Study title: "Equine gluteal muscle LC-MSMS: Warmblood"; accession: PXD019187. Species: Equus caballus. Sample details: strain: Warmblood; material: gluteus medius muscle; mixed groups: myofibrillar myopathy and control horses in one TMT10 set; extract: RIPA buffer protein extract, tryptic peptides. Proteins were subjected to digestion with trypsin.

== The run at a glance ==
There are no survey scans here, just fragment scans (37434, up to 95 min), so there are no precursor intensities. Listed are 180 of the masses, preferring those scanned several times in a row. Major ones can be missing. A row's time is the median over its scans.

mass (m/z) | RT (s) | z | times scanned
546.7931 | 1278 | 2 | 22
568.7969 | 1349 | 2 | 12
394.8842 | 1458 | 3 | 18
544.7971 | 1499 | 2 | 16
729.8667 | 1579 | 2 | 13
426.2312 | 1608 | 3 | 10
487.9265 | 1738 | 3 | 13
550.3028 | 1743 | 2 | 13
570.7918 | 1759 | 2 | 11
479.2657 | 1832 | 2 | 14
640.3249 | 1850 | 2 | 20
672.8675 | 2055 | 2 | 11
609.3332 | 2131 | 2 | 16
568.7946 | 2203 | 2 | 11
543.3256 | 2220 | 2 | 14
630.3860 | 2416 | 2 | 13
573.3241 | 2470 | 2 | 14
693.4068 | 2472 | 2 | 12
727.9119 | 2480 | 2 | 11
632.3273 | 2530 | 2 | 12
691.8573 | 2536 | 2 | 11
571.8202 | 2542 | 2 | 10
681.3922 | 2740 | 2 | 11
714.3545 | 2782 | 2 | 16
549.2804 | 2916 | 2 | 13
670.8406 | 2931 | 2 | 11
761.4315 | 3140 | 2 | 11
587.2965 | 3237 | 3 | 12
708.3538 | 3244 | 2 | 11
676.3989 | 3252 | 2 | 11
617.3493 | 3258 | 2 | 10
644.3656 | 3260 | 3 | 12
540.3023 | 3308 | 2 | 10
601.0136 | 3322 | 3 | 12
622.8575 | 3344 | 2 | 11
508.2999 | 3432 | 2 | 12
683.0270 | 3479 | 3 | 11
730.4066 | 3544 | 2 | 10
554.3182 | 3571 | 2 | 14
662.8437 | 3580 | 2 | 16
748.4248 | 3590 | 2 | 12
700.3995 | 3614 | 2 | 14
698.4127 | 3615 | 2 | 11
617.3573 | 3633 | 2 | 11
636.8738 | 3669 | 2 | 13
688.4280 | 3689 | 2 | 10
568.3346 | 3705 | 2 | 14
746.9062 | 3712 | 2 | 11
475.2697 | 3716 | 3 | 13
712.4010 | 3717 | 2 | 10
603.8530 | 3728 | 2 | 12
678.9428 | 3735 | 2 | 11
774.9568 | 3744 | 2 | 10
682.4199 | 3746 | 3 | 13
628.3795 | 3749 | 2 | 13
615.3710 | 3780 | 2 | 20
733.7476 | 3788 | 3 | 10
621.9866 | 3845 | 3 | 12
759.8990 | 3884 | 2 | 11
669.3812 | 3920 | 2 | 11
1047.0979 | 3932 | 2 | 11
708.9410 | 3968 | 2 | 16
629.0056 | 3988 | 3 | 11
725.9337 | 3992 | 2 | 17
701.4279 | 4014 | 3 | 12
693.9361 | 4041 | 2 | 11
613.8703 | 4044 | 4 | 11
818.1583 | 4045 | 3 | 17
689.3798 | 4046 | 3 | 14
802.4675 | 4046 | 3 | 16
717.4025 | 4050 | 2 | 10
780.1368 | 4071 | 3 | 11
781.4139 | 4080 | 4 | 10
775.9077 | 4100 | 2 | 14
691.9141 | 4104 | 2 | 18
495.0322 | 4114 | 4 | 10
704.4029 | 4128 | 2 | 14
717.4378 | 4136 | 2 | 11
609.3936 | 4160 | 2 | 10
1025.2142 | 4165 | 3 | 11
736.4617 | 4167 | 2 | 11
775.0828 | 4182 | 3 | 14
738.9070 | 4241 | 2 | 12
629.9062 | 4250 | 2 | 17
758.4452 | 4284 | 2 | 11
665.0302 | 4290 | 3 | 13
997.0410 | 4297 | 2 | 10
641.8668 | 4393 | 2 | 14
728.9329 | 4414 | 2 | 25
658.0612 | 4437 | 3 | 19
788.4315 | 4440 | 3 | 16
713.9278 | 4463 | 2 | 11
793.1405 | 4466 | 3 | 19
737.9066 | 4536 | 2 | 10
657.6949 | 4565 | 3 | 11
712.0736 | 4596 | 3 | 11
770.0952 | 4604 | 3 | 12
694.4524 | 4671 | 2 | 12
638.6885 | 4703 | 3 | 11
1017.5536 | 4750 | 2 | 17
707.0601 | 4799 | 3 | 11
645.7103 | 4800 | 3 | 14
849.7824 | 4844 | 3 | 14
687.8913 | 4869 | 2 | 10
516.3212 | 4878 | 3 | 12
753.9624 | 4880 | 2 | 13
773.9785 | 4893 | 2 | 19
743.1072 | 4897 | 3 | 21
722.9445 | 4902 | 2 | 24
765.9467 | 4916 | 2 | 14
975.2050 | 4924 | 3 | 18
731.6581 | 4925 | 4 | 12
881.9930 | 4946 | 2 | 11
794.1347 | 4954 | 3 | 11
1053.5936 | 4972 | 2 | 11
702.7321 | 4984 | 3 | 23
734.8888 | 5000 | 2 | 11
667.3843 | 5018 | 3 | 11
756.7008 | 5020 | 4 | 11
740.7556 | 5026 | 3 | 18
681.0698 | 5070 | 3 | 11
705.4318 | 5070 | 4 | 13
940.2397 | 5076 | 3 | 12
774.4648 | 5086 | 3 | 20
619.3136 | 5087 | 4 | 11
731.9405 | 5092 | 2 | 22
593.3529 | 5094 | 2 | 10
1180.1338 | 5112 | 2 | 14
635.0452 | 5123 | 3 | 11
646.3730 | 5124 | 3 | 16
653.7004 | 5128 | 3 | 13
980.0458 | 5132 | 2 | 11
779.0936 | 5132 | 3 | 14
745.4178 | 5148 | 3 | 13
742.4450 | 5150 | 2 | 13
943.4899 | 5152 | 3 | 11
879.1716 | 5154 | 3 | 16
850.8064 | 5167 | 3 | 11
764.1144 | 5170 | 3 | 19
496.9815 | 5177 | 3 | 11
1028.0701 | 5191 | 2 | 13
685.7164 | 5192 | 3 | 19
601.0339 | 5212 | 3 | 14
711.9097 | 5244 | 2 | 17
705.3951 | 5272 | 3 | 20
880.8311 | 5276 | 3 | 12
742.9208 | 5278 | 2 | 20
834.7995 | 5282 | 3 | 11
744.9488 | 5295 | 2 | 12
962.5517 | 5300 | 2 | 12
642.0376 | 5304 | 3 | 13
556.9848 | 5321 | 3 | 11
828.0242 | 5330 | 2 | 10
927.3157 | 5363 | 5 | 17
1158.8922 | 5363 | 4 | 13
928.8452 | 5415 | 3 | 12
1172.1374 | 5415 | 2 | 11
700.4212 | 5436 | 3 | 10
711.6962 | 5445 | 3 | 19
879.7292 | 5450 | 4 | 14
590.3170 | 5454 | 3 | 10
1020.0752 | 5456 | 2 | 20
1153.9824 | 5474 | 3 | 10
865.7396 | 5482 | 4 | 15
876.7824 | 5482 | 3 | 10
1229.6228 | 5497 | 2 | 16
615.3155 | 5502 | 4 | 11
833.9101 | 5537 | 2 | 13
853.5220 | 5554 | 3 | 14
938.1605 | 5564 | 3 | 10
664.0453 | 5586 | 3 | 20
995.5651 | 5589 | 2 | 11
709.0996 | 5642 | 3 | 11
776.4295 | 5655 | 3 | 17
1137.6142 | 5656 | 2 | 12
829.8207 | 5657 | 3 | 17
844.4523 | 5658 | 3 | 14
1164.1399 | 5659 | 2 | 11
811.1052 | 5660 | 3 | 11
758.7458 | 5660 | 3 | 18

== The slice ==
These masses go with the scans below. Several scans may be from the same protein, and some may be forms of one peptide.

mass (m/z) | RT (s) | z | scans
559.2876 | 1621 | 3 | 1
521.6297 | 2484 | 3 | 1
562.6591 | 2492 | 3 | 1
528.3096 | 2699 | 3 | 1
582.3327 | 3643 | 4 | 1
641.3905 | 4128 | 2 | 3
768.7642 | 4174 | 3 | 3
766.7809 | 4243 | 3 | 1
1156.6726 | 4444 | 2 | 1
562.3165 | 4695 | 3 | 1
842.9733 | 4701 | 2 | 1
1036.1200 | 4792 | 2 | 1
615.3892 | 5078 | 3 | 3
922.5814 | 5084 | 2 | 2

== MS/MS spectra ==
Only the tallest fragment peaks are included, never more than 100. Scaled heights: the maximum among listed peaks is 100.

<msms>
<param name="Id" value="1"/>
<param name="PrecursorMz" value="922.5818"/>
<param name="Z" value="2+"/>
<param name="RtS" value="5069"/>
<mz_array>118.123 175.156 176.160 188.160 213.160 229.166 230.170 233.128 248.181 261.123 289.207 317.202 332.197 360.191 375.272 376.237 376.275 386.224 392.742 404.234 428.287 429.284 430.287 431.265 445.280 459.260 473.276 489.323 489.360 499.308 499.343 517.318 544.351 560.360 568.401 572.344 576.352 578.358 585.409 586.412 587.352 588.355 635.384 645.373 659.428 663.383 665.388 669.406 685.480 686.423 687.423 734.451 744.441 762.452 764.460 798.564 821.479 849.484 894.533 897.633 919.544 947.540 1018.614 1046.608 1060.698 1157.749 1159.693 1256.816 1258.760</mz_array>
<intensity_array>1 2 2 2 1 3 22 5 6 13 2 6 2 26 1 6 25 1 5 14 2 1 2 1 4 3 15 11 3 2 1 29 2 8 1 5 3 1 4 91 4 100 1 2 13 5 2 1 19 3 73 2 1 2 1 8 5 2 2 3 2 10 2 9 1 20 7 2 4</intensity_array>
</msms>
Fragment ions: int(VI) = 213.160, cleaved tag = 230.170, int(PY-CO) = 233.128, int(PY) = 261.123, a1 = 289.207, b1 = 317.202, int(VPY) = 360.191, a2 = 376.237, y1 = 376.275, b2-H2O = 386.224, b2 = 404.234, int(VPYV) = 459.260, int(PYVI) = 473.276, a3 = 489.323, y2 = 489.360, b3-H2O = 499.308, b3 = 517.318, a4 = 560.360, y3-H2O = 568.401, int(PYVIV) = 572.344, y3 = 586.412, b4 = 588.355, a5 = 659.428, int(PYVIVP) = 669.406, y4 = 685.480, b5 = 687.423, y5 = 798.564, y6 = 897.633, a7 = 919.544, b7 = 947.540, a8 = 1018.614, b8 = 1046.608, y7 = 1060.698, y8 = 1157.749, b9 = 1159.693, y9 = 1256.816, b10 = 1258.760
Proposed peptides:
1) (tmt)-SSLAVPYVIVPLK(tmt), 99%

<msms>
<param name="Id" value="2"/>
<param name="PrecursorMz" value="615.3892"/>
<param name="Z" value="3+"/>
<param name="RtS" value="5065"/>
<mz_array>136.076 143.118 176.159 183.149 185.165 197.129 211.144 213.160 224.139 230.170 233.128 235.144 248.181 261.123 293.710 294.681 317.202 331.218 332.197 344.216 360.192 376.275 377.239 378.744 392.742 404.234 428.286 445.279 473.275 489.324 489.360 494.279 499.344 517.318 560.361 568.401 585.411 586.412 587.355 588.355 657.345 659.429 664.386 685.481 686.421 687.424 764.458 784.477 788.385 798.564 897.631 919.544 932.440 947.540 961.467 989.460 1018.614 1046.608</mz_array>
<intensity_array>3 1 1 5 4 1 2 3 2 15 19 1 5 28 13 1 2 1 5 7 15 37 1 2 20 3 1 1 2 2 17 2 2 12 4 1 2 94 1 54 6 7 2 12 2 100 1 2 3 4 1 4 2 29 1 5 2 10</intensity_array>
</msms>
The same neutral mass as scan 1, in a different charge state and at about the same time. Recurring here: that scan's b7, b8, y1, y2, y3, y4, y5 and y6.
Fragment ions: Y immonium = 136.076, int(PL-CO) = 183.149, int(VI-CO) = 185.165, int(VP) = 197.129, int(PL) = 211.144, int(VI) = 213.160, cleaved tag = 230.170, int(PY-CO) = 233.128, int(PY) = 261.123, y3^2 = 293.710, b1 = 317.202, int(VPY) = 360.192, y1 = 376.275, b2 = 404.234, int(PYVI) = 473.275, a3 = 489.324, y2 = 489.360, b3 = 517.318, a4 = 560.361, y3-H2O = 568.401, y3 = 586.412, b4 = 588.355, a5 = 659.429, y4 = 685.481, b5 = 687.424, b6 = 784.477, y5 = 798.564, y6 = 897.631, a7 = 919.544, b7 = 947.540, a8 = 1018.614, b8 = 1046.608
Proposed peptides:
1) (tmt)-SSLAVPYVIVPLK(tmt), 99%

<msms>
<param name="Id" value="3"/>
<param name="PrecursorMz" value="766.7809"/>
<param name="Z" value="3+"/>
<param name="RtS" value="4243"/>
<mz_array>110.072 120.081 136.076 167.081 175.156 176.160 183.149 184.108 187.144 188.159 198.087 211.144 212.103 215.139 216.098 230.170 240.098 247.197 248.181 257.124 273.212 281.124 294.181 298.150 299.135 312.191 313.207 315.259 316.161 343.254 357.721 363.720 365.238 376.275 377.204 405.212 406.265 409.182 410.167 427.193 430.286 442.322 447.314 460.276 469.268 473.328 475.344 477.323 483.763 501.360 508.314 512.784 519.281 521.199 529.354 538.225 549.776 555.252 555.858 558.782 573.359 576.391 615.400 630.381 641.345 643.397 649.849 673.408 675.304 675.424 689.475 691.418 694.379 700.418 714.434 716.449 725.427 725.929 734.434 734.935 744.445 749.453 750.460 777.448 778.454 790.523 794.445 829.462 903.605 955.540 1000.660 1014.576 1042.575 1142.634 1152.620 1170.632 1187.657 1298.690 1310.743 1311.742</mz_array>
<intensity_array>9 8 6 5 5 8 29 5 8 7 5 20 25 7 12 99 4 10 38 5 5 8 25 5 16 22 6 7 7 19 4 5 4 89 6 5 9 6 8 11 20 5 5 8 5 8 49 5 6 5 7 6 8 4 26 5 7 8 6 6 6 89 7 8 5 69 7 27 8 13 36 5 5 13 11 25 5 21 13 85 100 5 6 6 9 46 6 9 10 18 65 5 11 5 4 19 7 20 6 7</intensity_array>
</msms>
Fragment ions: int(PL-CO) = 183.149, int(PN-CO) = 184.108, int(LT-CO) = 187.144, int(NT-H2O) = 198.087, int(PL) = 211.144, int(PN) = 212.103, int(LT) = 215.139, int(NT) = 216.098, cleaved tag = 230.170, int(QQ) = 257.124, int(PNS-H2O) = 281.124, int(PLT-H2O) = 294.181, int(PNS) = 299.135, int(PLT) = 312.191, a1 = 315.259, b1 = 343.254, y1 = 376.275, int(NTPN) = 427.193, b2 = 430.286, y2 = 475.344, a3 = 501.360, b3 = 529.354, int(PNSQQ) = 555.252, y8-H2O^2 = 555.858, y3 = 576.391, a4 = 615.400, b4 = 643.397, y4 = 689.475, a5 = 716.449, b5 = 744.445, y5 = 790.523, y6 = 903.605, b7 = 955.540, y7 = 1000.660, a8 = 1014.576, b8 = 1042.575, a9 = 1142.634, b9-H2O = 1152.620, b9 = 1170.632, b10 = 1298.690
Proposed peptides:
1) (tmt)-LSVNTPNSQQPLTITVK(tmt), 99%

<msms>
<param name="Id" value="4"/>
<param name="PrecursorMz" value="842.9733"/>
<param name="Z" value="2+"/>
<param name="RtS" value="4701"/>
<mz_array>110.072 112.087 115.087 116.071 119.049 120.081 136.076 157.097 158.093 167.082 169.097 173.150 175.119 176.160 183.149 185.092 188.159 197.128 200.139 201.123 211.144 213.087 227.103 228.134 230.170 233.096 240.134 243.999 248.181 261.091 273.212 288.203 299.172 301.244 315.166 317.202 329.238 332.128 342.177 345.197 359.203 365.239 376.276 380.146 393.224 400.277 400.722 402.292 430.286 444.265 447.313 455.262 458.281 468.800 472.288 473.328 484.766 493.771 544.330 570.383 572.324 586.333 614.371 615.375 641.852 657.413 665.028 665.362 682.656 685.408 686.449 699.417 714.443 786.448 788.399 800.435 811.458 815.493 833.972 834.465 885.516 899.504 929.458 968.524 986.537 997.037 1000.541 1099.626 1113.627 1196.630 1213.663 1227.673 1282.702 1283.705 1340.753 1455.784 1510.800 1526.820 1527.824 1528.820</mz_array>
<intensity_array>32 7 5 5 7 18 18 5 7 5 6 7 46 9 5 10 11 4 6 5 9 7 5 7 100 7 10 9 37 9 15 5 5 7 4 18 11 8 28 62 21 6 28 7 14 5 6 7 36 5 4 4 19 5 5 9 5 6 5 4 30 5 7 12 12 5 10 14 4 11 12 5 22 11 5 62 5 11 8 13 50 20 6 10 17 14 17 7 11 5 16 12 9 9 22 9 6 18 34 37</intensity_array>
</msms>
Fragment ions: R-NH3 immonium = 112.087, int(PS-CO) = 157.097, y1-NH3 = 158.093, int(PS-H2O) = 167.082, y1 = 175.119, int(LP-CO) = 183.149, int(PS) = 185.092, int(LN-CO) = 200.139, int(SI) = 201.123, int(LP) = 211.144, int(LN) = 228.134, cleaved tag = 230.170, int(SIN) = 315.166, a1 = 317.202, y3-NH3 = 342.177, b1 = 345.197, y3 = 359.203, a2 = 430.286, y4-NH3 = 455.262, b2 = 458.281, y4 = 472.288, a3 = 544.330, b3 = 572.324, y5 = 586.333, a4 = 657.413, b4 = 685.408, y6 = 699.417, y7 = 786.448, b5 = 800.435, precursor-H2O^2 = 833.972, precursor-NH3^2 = 834.465, y8 = 885.516, b6 = 899.504, b7-H2O = 968.524, b7 = 986.537, y9 = 1000.541, b8 = 1099.626, y10 = 1113.627, b9-NH3 = 1196.630, b9 = 1213.663, y11 = 1227.673, y12 = 1340.753
Proposed peptides:
1) (tmt)-DLNLDVSINLPSR, 99%

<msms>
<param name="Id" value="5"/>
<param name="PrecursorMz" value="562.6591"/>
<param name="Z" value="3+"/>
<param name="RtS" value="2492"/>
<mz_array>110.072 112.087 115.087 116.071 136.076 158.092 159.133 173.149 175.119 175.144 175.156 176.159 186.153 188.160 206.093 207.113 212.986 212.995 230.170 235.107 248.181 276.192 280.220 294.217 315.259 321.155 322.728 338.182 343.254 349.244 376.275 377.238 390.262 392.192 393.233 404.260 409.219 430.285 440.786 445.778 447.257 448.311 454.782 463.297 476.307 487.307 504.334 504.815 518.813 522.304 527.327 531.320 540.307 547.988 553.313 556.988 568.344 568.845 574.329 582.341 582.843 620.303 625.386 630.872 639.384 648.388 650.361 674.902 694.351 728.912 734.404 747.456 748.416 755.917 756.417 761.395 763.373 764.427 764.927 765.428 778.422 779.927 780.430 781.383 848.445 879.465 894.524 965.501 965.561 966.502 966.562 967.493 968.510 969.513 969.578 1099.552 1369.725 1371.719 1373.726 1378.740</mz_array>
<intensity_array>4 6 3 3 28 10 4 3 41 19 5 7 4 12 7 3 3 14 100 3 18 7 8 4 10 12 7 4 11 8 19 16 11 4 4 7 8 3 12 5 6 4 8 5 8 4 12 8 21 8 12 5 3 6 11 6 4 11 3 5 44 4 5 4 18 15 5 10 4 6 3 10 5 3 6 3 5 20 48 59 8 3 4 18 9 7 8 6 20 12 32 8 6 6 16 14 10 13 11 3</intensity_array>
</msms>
Fragment ions: R-NH3 immonium = 112.087, Y immonium = 136.076, y1-NH3 = 158.092, y1 = 175.119, cleaved tag = 230.170, b1^2 = 294.217, y2-NH3 = 321.155, b2^2 = 322.728, y2 = 338.182, y3-NH3 = 392.192, b3^2 = 404.260, y3 = 409.219, b4-H2O^2 = 445.778, b4^2 = 454.782, b5^2 = 518.813, y4 = 522.304, precursor-NH3^3 = 556.988, b6-NH3^2 = 574.329, b6^2 = 582.843, b7-NH3^2 = 630.872, b7^2 = 639.384, y5 = 650.361, b8^2 = 674.902, y6-NH3 = 761.395, y6 = 778.422, y7 = 879.465, y9 = 1099.552
Proposed peptides:
1) (tmt)-K(tmt)GYTQQLAYR, 99%

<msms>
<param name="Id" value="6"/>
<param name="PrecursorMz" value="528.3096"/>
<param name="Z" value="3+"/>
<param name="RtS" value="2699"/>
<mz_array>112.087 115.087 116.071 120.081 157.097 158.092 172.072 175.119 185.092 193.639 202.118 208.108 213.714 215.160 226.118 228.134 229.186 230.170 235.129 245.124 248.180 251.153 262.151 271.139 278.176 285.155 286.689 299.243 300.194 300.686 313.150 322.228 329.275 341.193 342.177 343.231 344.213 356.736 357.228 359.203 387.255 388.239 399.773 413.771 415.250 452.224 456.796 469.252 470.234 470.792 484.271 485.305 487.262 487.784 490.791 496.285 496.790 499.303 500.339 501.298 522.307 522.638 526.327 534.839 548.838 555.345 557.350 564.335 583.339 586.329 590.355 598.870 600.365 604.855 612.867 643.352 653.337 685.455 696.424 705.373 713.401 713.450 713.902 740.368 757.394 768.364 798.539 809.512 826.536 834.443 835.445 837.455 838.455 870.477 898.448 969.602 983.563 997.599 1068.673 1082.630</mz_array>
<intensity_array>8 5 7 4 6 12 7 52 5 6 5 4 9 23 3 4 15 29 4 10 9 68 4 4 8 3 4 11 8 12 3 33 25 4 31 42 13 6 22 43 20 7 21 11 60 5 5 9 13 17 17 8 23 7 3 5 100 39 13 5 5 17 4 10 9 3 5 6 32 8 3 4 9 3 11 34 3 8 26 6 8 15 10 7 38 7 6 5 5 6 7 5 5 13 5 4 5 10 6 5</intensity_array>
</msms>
Fragment ions: R-NH3 immonium = 112.087, int(GV) = 157.097, y1-NH3 = 158.092, int(NG) = 172.072, y1 = 175.119, int(PS) = 185.092, b1^2 = 193.639, int(QP) = 226.118, int(LN) = 228.134, cleaved tag = 230.170, y4-H2O^2 = 235.129, y2-NH3 = 245.124, b2^2 = 251.153, y2 = 262.151, int(NGV) = 271.139, y5-NH3^2 = 285.155, b3^2 = 300.686, int(QPS) = 313.150, y3-H2O = 341.193, y3-NH3 = 342.177, b4^2 = 357.228, y3 = 359.203, b5^2 = 413.771, y4-H2O = 469.252, y4-NH3 = 470.234, b6^2 = 470.792, b2-NH3 = 484.271, y4 = 487.262, b7-NH3^2 = 490.791, b7^2 = 499.303, b2 = 501.298, precursor-H2O^3 = 522.307, precursor-NH3^3 = 522.638, b8^2 = 548.838, b3-NH3 = 583.339, y5 = 586.329, b3 = 600.365, b9^2 = 612.867, y6 = 643.352, a4 = 685.455, b4-NH3 = 696.424, b4 = 713.450, y7-NH3 = 740.368, y7 = 757.394, a5 = 798.539, b5-NH3 = 809.512, b5 = 826.536, y8 = 870.477, a7 = 969.602, y9 = 983.563, b7 = 997.599, y10 = 1082.630
Proposed peptides:
1) (tmt)-RDVLLNGVQPSR, 99%

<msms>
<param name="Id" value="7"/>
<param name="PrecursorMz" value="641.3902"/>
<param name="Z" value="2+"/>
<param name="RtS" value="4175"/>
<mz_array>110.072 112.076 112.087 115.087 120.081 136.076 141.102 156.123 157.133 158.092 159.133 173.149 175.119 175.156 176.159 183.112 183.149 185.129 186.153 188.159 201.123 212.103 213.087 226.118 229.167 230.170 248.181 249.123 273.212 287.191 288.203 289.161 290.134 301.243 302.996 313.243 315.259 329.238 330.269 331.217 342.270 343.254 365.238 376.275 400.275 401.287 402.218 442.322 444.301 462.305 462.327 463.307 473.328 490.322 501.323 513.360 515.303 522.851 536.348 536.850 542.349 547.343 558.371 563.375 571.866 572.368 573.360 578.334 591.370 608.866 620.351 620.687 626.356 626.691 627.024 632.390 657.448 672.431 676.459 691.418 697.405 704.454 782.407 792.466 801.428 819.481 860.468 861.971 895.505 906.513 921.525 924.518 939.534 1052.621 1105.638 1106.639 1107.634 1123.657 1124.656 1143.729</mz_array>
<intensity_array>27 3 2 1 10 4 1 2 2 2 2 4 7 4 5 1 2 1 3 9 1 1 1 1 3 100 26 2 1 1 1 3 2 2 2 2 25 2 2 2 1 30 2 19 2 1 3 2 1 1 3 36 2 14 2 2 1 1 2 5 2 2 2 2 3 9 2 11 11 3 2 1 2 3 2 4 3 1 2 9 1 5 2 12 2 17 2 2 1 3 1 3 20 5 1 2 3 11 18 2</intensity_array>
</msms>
Fragment ions: F immonium = 120.081, cleaved tag = 230.170, a1 = 315.259, b1 = 343.254, y1 = 376.275, a2 = 462.327, y2 = 463.307, b2 = 490.322, a3 = 563.375, b3-H2O = 573.360, y3 = 578.334, b3 = 591.370, precursor-H2O^2 = 632.390, a4 = 676.459, y4 = 691.418, b4 = 704.454, y5 = 792.466, b5 = 819.481, b6 = 906.513, y6-H2O = 921.525, y6 = 939.534
Proposed peptides:
1) (tmt)-IFTLDSK(tmt), 99%

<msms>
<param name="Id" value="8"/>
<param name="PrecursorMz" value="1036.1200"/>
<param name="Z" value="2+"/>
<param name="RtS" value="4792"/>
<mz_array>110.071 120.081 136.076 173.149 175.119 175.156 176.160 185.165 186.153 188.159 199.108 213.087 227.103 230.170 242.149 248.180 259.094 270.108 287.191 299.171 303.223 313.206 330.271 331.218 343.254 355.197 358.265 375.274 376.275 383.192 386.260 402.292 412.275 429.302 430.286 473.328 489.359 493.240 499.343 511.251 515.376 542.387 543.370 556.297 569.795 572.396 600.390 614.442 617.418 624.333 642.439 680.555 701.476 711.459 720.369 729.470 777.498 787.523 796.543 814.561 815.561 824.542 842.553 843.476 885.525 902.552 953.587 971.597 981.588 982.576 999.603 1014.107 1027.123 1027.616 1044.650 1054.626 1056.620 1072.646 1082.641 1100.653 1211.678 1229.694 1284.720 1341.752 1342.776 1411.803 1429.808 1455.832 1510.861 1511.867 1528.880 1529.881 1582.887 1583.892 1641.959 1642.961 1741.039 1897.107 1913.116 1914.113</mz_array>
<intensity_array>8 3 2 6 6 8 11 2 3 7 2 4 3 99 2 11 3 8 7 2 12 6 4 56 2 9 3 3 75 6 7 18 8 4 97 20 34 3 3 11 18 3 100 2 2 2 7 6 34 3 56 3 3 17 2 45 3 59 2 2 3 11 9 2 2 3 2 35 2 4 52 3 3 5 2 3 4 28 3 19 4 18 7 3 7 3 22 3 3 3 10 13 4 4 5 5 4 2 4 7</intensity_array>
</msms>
Fragment ions: int(TP) = 199.108, int(PD) = 213.087, cleaved tag = 230.170, int(IQ) = 242.149, int(PDG) = 270.108, int(GIQ) = 299.171, a1 = 303.223, b1 = 331.218, y1-H2O = 358.265, y1 = 376.275, int(PDGI) = 383.192, a2 = 402.292, b2-H2O = 412.275, b2 = 430.286, y2 = 489.359, int(PDGIQ) = 511.251, a3 = 515.376, b3 = 543.370, y3-NH3 = 600.390, a4 = 614.442, y3 = 617.418, int(PDGIQI) = 624.333, b4 = 642.439, a5 = 701.476, b5-H2O = 711.459, b5 = 729.470, y5 = 787.523, a6 = 814.561, b6-H2O = 824.542, b6 = 842.553, y6-NH3 = 885.525, y6 = 902.552, b7-H2O = 953.587, b7 = 971.597, y7-H2O = 981.588, y7-NH3 = 982.576, y7 = 999.603, precursor-H2O^2 = 1027.123, precursor-NH3^2 = 1027.616, a8 = 1044.650, b8-H2O = 1054.626, b8 = 1072.646, y8-H2O = 1082.641, y8 = 1100.653, y9-H2O = 1211.678, y9 = 1229.694, b10 = 1284.720, b11 = 1341.752, y10 = 1342.776, y11-H2O = 1411.803, y11 = 1429.808, y12-H2O = 1510.861, y12-H2O 13C = 1511.867, y12 = 1528.880, y12 13C = 1529.881, b13 = 1582.887, b13 13C = 1583.892, y13 = 1641.959, y13 13C = 1642.961, y14 = 1741.039
Proposed peptides:
1) (tmt)-TVIVSIETPDGIQIK(tmt), 99%

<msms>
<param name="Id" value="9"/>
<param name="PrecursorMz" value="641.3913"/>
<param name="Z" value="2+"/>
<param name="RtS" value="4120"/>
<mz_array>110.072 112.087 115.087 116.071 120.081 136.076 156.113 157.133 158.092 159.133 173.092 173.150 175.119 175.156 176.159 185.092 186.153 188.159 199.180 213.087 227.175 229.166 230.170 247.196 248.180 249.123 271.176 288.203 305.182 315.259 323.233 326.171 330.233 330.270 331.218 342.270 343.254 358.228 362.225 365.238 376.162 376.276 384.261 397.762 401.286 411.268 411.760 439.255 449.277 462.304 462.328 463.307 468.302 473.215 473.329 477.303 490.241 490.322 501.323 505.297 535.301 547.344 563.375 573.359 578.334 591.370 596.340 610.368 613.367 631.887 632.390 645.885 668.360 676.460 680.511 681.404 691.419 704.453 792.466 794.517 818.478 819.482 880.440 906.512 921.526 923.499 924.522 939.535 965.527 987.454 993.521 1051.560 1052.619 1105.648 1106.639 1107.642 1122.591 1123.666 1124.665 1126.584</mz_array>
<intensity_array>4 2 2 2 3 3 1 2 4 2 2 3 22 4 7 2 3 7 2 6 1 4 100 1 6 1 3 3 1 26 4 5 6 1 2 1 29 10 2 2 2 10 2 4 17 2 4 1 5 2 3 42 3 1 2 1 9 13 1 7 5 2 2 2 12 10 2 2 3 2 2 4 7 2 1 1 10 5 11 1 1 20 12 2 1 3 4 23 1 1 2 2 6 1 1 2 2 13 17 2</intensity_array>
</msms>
The same precursor as scan 7. Recurring here: that scan's b5, b6, y1, y2, y3, y4, y5 and y6.
Fragment ions: F immonium = 120.081, cleaved tag = 230.170, a1 = 315.259, b1 = 343.254, y1 = 376.276, a2 = 462.328, y2 = 463.307, b2 = 490.322, a3 = 563.375, b3-H2O = 573.359, y3 = 578.334, b3 = 591.370, precursor-H2O^2 = 632.390, a4 = 676.460, y4 = 691.419, b4 = 704.453, y5 = 792.466, b5 = 819.482, b6 = 906.512, y6-H2O = 921.526, y6 = 939.535
Proposed peptides:
1) (tmt)-IFTLDSK(tmt), 99%
Looks chimeric with: (tmt)-QFYPDLIR (2+, m/z 640.86): y1 = 175.119, y2 = 288.203, y3 = 401.286, b2 = 505.297, y5 = 613.367, b3 = 668.360, b5 = 880.440, y7 = 923.499, b6 = 993.521

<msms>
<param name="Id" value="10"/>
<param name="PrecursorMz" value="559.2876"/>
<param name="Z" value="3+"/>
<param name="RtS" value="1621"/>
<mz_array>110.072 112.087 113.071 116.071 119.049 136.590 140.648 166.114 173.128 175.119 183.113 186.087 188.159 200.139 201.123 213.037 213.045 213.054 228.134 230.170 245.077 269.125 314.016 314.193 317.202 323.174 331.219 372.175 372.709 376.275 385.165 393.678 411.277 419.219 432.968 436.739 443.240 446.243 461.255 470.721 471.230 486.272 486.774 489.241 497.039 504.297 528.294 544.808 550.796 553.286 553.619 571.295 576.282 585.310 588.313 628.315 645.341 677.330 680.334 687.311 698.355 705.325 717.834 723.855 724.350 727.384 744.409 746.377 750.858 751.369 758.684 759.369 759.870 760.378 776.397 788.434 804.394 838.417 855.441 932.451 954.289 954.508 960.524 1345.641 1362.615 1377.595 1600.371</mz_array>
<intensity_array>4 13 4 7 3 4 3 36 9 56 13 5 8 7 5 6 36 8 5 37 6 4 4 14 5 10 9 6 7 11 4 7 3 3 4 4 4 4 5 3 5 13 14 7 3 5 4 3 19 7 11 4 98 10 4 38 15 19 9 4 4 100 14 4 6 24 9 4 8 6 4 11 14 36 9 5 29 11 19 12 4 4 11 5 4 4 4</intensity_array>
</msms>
Fragment ions: R-NH3 immonium = 112.087, y2^2 = 166.114, y1 = 175.119, int(GQ) = 186.087, int(VQ-CO) = 200.139, int(VQ) = 228.134, cleaved tag = 230.170, int(DE) = 245.077, y2-NH3 = 314.193, b1 = 317.202, y5^2 = 323.174, y2 = 331.219, y6^2 = 372.709, y7^2 = 436.739, b3-H2O = 443.240, b3 = 461.255, int(GQER) = 471.230, y8^2 = 486.272, y8^2 13C = 486.774, y9^2 = 550.796, precursor-H2O^3 = 553.286, precursor-NH3^3 = 553.619, y4-NH3 = 571.295, b4 = 576.282, y5-NH3 = 628.315, y5 = 645.341, a5 = 677.330, y12^2 = 680.334, b5-H2O = 687.311, b5 = 705.325, y6-NH3 = 727.384, y6 = 744.409, b12^2 = 751.369, a6 = 776.397, b6 = 804.394, y7-NH3 = 855.441, b7 = 932.451, y8-NH3 = 954.508, b11 = 1345.641
Proposed peptides:
1) (tmt)-SGSDEVQVGQERR, 99%

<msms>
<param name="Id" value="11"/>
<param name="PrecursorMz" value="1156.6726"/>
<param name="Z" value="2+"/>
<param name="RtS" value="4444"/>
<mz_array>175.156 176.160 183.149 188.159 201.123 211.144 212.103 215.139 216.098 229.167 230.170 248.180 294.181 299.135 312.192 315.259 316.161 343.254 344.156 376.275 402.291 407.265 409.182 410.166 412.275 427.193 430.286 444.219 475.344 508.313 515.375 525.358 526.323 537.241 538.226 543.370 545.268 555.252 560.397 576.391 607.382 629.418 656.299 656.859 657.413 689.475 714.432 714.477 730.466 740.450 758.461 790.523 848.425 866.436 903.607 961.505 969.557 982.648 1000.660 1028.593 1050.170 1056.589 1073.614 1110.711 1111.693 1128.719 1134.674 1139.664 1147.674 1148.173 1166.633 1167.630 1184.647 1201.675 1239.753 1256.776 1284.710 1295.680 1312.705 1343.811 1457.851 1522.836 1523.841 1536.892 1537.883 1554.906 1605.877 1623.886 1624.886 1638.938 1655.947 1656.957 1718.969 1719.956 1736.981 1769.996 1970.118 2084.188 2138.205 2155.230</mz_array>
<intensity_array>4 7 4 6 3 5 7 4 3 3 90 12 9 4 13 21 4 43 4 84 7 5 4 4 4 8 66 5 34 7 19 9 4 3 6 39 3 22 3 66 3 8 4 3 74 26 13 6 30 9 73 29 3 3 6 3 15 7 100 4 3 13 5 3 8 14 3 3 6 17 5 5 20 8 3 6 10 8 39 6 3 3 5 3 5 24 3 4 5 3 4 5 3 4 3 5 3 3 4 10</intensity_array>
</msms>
Fragment ions: int(PL-CO) = 183.149, int(SI) = 201.123, int(PL) = 211.144, int(PN) = 212.103, int(LT) = 215.139, int(NT) = 216.098, cleaved tag = 230.170, int(PLT-H2O) = 294.181, int(PNS) = 299.135, int(PLT) = 312.192, a1 = 315.259, b1 = 343.254, int(SQQ) = 344.156, y1 = 376.275, a2 = 402.291, b2-H2O = 412.275, int(NTPN) = 427.193, b2 = 430.286, y2 = 475.344, a3 = 515.375, b3-H2O = 525.358, int(PLTIT) = 526.323, b3 = 543.370, int(PNSQQ) = 555.252, y3 = 576.391, a4 = 629.418, b4 = 657.413, y4 = 689.475, a5 = 730.466, b5-H2O = 740.450, b5 = 758.461, y5 = 790.523, y6 = 903.607, b7 = 969.557, y7-H2O = 982.648, y7 = 1000.660, a8 = 1028.593, b8 = 1056.589, y8-H2O = 1110.711, y8-NH3 = 1111.693, y8 = 1128.719, precursor-H2O^2 = 1147.674, precursor-NH3^2 = 1148.173, b9-H2O = 1166.633, b9-NH3 = 1167.630, b9 = 1184.647, y9-NH3 = 1239.753, y9 = 1256.776, a10 = 1284.710, b10-NH3 = 1295.680, b10 = 1312.705, y10 = 1343.811, y11 = 1457.851, b12 = 1522.836, b12 13C = 1523.841, y12-H2O = 1536.892, y12-NH3 = 1537.883, y12 = 1554.906, b13-H2O = 1605.877, b13 = 1623.886, b13 13C = 1624.886, y13-NH3 = 1638.938, y13 = 1655.947, y13 13C = 1656.957, b14-H2O = 1718.969, b14-NH3 = 1719.956, b14 = 1736.981, y14 = 1769.996, y16 = 1970.118
Proposed peptides:
1) (tmt)-LSINTPNSQQPLTITVK(tmt), 99%

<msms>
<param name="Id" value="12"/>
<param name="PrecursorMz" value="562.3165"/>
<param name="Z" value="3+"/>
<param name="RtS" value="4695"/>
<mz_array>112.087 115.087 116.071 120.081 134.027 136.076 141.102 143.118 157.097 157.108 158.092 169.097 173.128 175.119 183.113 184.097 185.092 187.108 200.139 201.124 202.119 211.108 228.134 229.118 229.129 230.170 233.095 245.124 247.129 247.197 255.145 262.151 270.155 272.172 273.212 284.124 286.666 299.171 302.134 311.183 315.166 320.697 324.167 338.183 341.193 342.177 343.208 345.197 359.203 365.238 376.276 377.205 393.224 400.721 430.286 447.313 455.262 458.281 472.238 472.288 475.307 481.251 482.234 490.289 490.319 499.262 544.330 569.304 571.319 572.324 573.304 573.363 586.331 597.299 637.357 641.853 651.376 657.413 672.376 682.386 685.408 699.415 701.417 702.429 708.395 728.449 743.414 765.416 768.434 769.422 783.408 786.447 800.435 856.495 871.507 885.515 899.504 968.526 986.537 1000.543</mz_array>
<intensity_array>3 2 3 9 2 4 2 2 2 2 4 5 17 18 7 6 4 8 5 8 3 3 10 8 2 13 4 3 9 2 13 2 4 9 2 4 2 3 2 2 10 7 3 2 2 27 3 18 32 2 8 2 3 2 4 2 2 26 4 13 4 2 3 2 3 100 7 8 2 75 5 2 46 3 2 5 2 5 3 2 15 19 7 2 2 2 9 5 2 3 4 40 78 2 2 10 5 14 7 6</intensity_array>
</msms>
The same neutral mass as scan 4, in a different charge state and at about the same time. The peaks in common include scan 4's y1, y3, y4, y5, y6, y7, y8 and y9.
Fragment ions: R-NH3 immonium = 112.087, int(PS-CO) = 157.097, y1-H2O = 157.108, y1-NH3 = 158.092, int(VS-H2O) = 169.097, int(SI-CO) = 173.128, y1 = 175.119, int(SI-H2O) = 183.113, int(PS) = 185.092, int(VS) = 187.108, int(SI) = 201.124, y4-NH3^2 = 228.134, int(LD) = 229.118, cleaved tag = 230.170, y2-NH3 = 245.124, y2 = 262.151, int(DVS-H2O) = 284.124, int(DVS) = 302.134, int(SIN) = 315.166, y3-H2O = 341.193, y3-NH3 = 342.177, b1 = 345.197, y3 = 359.203, a2 = 430.286, y4-NH3 = 455.262, b2 = 458.281, y4 = 472.288, a3 = 544.330, y5-NH3 = 569.304, b3 = 572.324, y5 = 586.331, a4 = 657.413, y6-NH3 = 682.386, b4 = 685.408, y6 = 699.415, y7-H2O = 768.434, y7-NH3 = 769.422, b5-NH3 = 783.408, y7 = 786.447, b5 = 800.435, a6 = 871.507, y8 = 885.515, b6 = 899.504, b7-H2O = 968.526, b7 = 986.537, y9 = 1000.543
Proposed peptides:
1) (tmt)-DLNLDVSINLPSR, 99%

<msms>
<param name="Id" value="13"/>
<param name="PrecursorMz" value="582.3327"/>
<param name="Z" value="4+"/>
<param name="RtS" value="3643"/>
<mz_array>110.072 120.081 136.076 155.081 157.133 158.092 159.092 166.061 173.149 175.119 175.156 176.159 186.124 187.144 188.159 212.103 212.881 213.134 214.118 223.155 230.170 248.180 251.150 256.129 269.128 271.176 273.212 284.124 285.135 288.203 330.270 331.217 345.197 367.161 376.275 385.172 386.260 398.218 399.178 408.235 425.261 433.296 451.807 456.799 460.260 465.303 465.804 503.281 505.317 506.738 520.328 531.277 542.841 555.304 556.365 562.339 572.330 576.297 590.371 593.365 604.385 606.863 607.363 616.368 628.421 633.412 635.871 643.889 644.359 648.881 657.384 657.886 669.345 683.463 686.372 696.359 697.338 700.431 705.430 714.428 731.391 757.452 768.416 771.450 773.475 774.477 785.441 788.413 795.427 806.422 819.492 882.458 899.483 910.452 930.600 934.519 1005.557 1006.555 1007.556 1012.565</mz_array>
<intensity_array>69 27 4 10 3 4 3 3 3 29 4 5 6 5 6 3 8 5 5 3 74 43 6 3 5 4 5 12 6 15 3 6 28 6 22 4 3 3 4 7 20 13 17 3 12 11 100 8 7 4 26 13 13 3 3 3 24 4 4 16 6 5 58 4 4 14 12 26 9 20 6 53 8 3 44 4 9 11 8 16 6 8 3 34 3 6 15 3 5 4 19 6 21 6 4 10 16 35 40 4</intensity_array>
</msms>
Fragment ions: H immonium = 110.072, F immonium = 120.081, int(PG) = 155.081, y1-NH3 = 158.092, y1 = 175.119, int(NV-CO) = 186.124, y3^2 = 213.134, int(NV) = 214.118, int(HL-CO) = 223.155, cleaved tag = 230.170, int(HL) = 251.150, y2-NH3 = 271.176, int(PGE) = 284.124, int(FH) = 285.135, y2 = 288.203, b1 = 331.217, int(PGET) = 385.172, int(FHL) = 398.218, int(NFH) = 399.178, y3-NH3 = 408.235, y3 = 425.261, b4-H2O^2 = 456.799, b2 = 460.260, b4^2 = 465.804, b6^2 = 542.841, y4-NH3 = 555.304, y4 = 572.330, b7^2 = 607.363, b8-H2O^2 = 648.881, b8^2 = 657.886, y5-NH3 = 669.345, y5 = 686.372, b9^2 = 714.428, y6-NH3 = 768.416, b10^2 = 771.450, y6 = 785.441, y7-NH3 = 882.458, y7 = 899.483, b4 = 930.600, y8 = 1012.565
Proposed peptides:
1) (tmt)-TELK(tmt)PGETLNVNFHLR, 99%

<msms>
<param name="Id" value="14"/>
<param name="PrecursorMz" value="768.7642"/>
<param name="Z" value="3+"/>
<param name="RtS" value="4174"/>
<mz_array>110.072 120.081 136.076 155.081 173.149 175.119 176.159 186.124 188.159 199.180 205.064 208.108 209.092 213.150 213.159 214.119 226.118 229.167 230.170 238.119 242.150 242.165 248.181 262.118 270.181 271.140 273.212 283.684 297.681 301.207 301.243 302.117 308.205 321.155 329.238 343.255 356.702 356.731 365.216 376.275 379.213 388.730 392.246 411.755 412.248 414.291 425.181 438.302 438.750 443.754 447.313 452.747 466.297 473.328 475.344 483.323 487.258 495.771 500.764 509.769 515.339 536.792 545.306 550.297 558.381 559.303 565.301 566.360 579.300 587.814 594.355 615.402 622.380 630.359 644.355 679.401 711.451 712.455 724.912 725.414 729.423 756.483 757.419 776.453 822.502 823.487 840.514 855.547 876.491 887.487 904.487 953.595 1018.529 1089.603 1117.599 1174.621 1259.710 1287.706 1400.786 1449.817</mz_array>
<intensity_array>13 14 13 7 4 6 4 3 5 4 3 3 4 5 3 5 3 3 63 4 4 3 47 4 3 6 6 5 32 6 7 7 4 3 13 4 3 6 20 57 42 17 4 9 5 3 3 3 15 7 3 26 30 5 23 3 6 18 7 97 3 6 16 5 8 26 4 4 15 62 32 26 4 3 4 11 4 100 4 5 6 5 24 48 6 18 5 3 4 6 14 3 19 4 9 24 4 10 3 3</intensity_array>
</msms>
Fragment ions: H immonium = 110.072, F immonium = 120.081, Y immonium = 136.076, int(PG) = 155.081, int(NV-CO) = 186.124, int(GM(ox)) = 205.064, int(NV) = 214.119, int(QP) = 226.118, cleaved tag = 230.170, int(IQ) = 242.150, int(FN) = 262.118, int(VGL) = 270.181, int(NVG) = 271.140, b3^2 = 297.681, a1 = 301.243, int(PGM(ox)) = 302.117, b1 = 329.238, y5-CH4SO^2 = 356.731, y1 = 376.275, b4^2 = 379.213, y5^2 = 388.730, int(YFN) = 425.181, a2 = 438.302, b5^2 = 452.747, b2 = 466.297, y2 = 475.344, b6-H2O^2 = 500.764, b6^2 = 509.769, b7-H2O^2 = 550.297, y3-CH4SO = 558.381, b7^2 = 559.303, a3 = 566.360, b8-NH3^2 = 579.300, b8^2 = 587.814, b3 = 594.355, y4-CH4SO = 615.402, y3 = 622.380, b9^2 = 644.355, y4 = 679.401, y5-CH4SO = 712.455, a4 = 729.423, b4 = 757.419, y5 = 776.453, y6-CH4SO = 840.514, a5 = 876.491, b5 = 904.487, y7-CH4SO = 953.595, b6 = 1018.529, a7 = 1089.603, b7 = 1117.599, b8 = 1174.621, a9 = 1259.710, b9 = 1287.706, b10 = 1400.786
Proposed peptides:
1) (tmt)-VHQYFNVGLIQPGM(ox)VK(tmt), 99%

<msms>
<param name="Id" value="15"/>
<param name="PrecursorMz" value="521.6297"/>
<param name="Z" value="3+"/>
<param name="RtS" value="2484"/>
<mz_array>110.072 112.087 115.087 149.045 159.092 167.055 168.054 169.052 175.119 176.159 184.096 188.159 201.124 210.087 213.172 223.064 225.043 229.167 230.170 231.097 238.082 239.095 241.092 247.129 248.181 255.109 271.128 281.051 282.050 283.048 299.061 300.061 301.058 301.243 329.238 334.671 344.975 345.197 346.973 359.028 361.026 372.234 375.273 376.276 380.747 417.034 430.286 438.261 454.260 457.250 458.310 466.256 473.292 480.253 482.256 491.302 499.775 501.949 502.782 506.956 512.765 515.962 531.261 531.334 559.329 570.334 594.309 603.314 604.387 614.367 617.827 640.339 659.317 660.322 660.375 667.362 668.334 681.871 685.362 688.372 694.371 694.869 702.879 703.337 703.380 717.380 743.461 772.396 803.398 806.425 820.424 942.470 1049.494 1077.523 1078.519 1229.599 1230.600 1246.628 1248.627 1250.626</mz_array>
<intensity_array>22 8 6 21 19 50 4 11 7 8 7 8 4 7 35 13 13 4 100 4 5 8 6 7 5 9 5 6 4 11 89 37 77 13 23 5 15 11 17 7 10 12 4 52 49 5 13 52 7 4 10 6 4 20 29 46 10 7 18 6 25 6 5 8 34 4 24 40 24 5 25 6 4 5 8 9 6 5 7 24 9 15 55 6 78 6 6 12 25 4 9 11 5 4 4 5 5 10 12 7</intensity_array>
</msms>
Fragment ions: R-NH3 immonium = 112.087, cleaved tag = 230.170, a1 = 301.243, b1 = 329.238, y4-NH3^2 = 372.234, y1 = 376.276, y4^2 = 380.747, b2 = 430.286, y5^2 = 438.261, y2-H2O = 473.292, b6^2 = 480.253, y2 = 491.302, y6^2 = 502.782, a3 = 531.334, b3 = 559.329, b8^2 = 594.309, y3 = 604.387, y8^2 = 617.827, a4 = 660.375, b4 = 688.372, y4-NH3 = 743.461, b5 = 803.398, b6-NH3 = 942.470
Proposed peptides:
1) (tmt)-VTEEDRLDK(tmt), 99%

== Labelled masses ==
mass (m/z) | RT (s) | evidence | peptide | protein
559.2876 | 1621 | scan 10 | (tmt)-SGSDEVQVGQERR | Complement C3 (A0A9L0RG95)
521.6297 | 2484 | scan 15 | (tmt)-VTEEDRLDK(tmt) | Complement C3 (A0A9L0RG95)
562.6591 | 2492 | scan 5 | (tmt)-K(tmt)GYTQQLAYR | Complement C3 (A0A9L0RG95)
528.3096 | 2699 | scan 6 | (tmt)-RDVLLNGVQPSR | Complement C3 (A0A9L0RG95)
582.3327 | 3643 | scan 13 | (tmt)-TELK(tmt)PGETLNVNFHLR | Complement C3 (A0A9L0RG95)
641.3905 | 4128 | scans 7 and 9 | (tmt)-IFTLDSK(tmt) | Complement C3 (A0A9L0RG95)
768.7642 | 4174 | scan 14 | (tmt)-VHQYFNVGLIQPGM(ox)VK(tmt) | Complement C3 (A0A9L0RG95)
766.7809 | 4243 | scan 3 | (tmt)-LSVNTPNSQQPLTITVK(tmt) | a variant or close relative of Complement C3 (A0A9L0RG95)
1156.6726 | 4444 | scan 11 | (tmt)-LSINTPNSQQPLTITVK(tmt) | Complement C3 (A0A9L0RG95)
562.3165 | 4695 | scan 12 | (tmt)-DLNLDVSINLPSR | Complement C3 (A0A9L0RG95)
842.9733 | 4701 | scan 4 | (tmt)-DLNLDVSINLPSR | Complement C3 (A0A9L0RG95)
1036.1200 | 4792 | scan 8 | (tmt)-TVIVSIETPDGIQIK(tmt) | Complement C3 (A0A9L0RG95)
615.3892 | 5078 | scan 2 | (tmt)-SSLAVPYVIVPLK(tmt) | Complement C3 (A0A9L0RG95)
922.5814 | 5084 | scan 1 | (tmt)-SSLAVPYVIVPLK(tmt) | Complement C3 (A0A9L0RG95)

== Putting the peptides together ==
- Scans 1, 2, 3, 4, 5, 6, 7, 8, 9, 10, 11, 12, 13, 14 and 15: 12 peptides of Complement C3 (C3, A0A9L0RG95) or of its close relatives.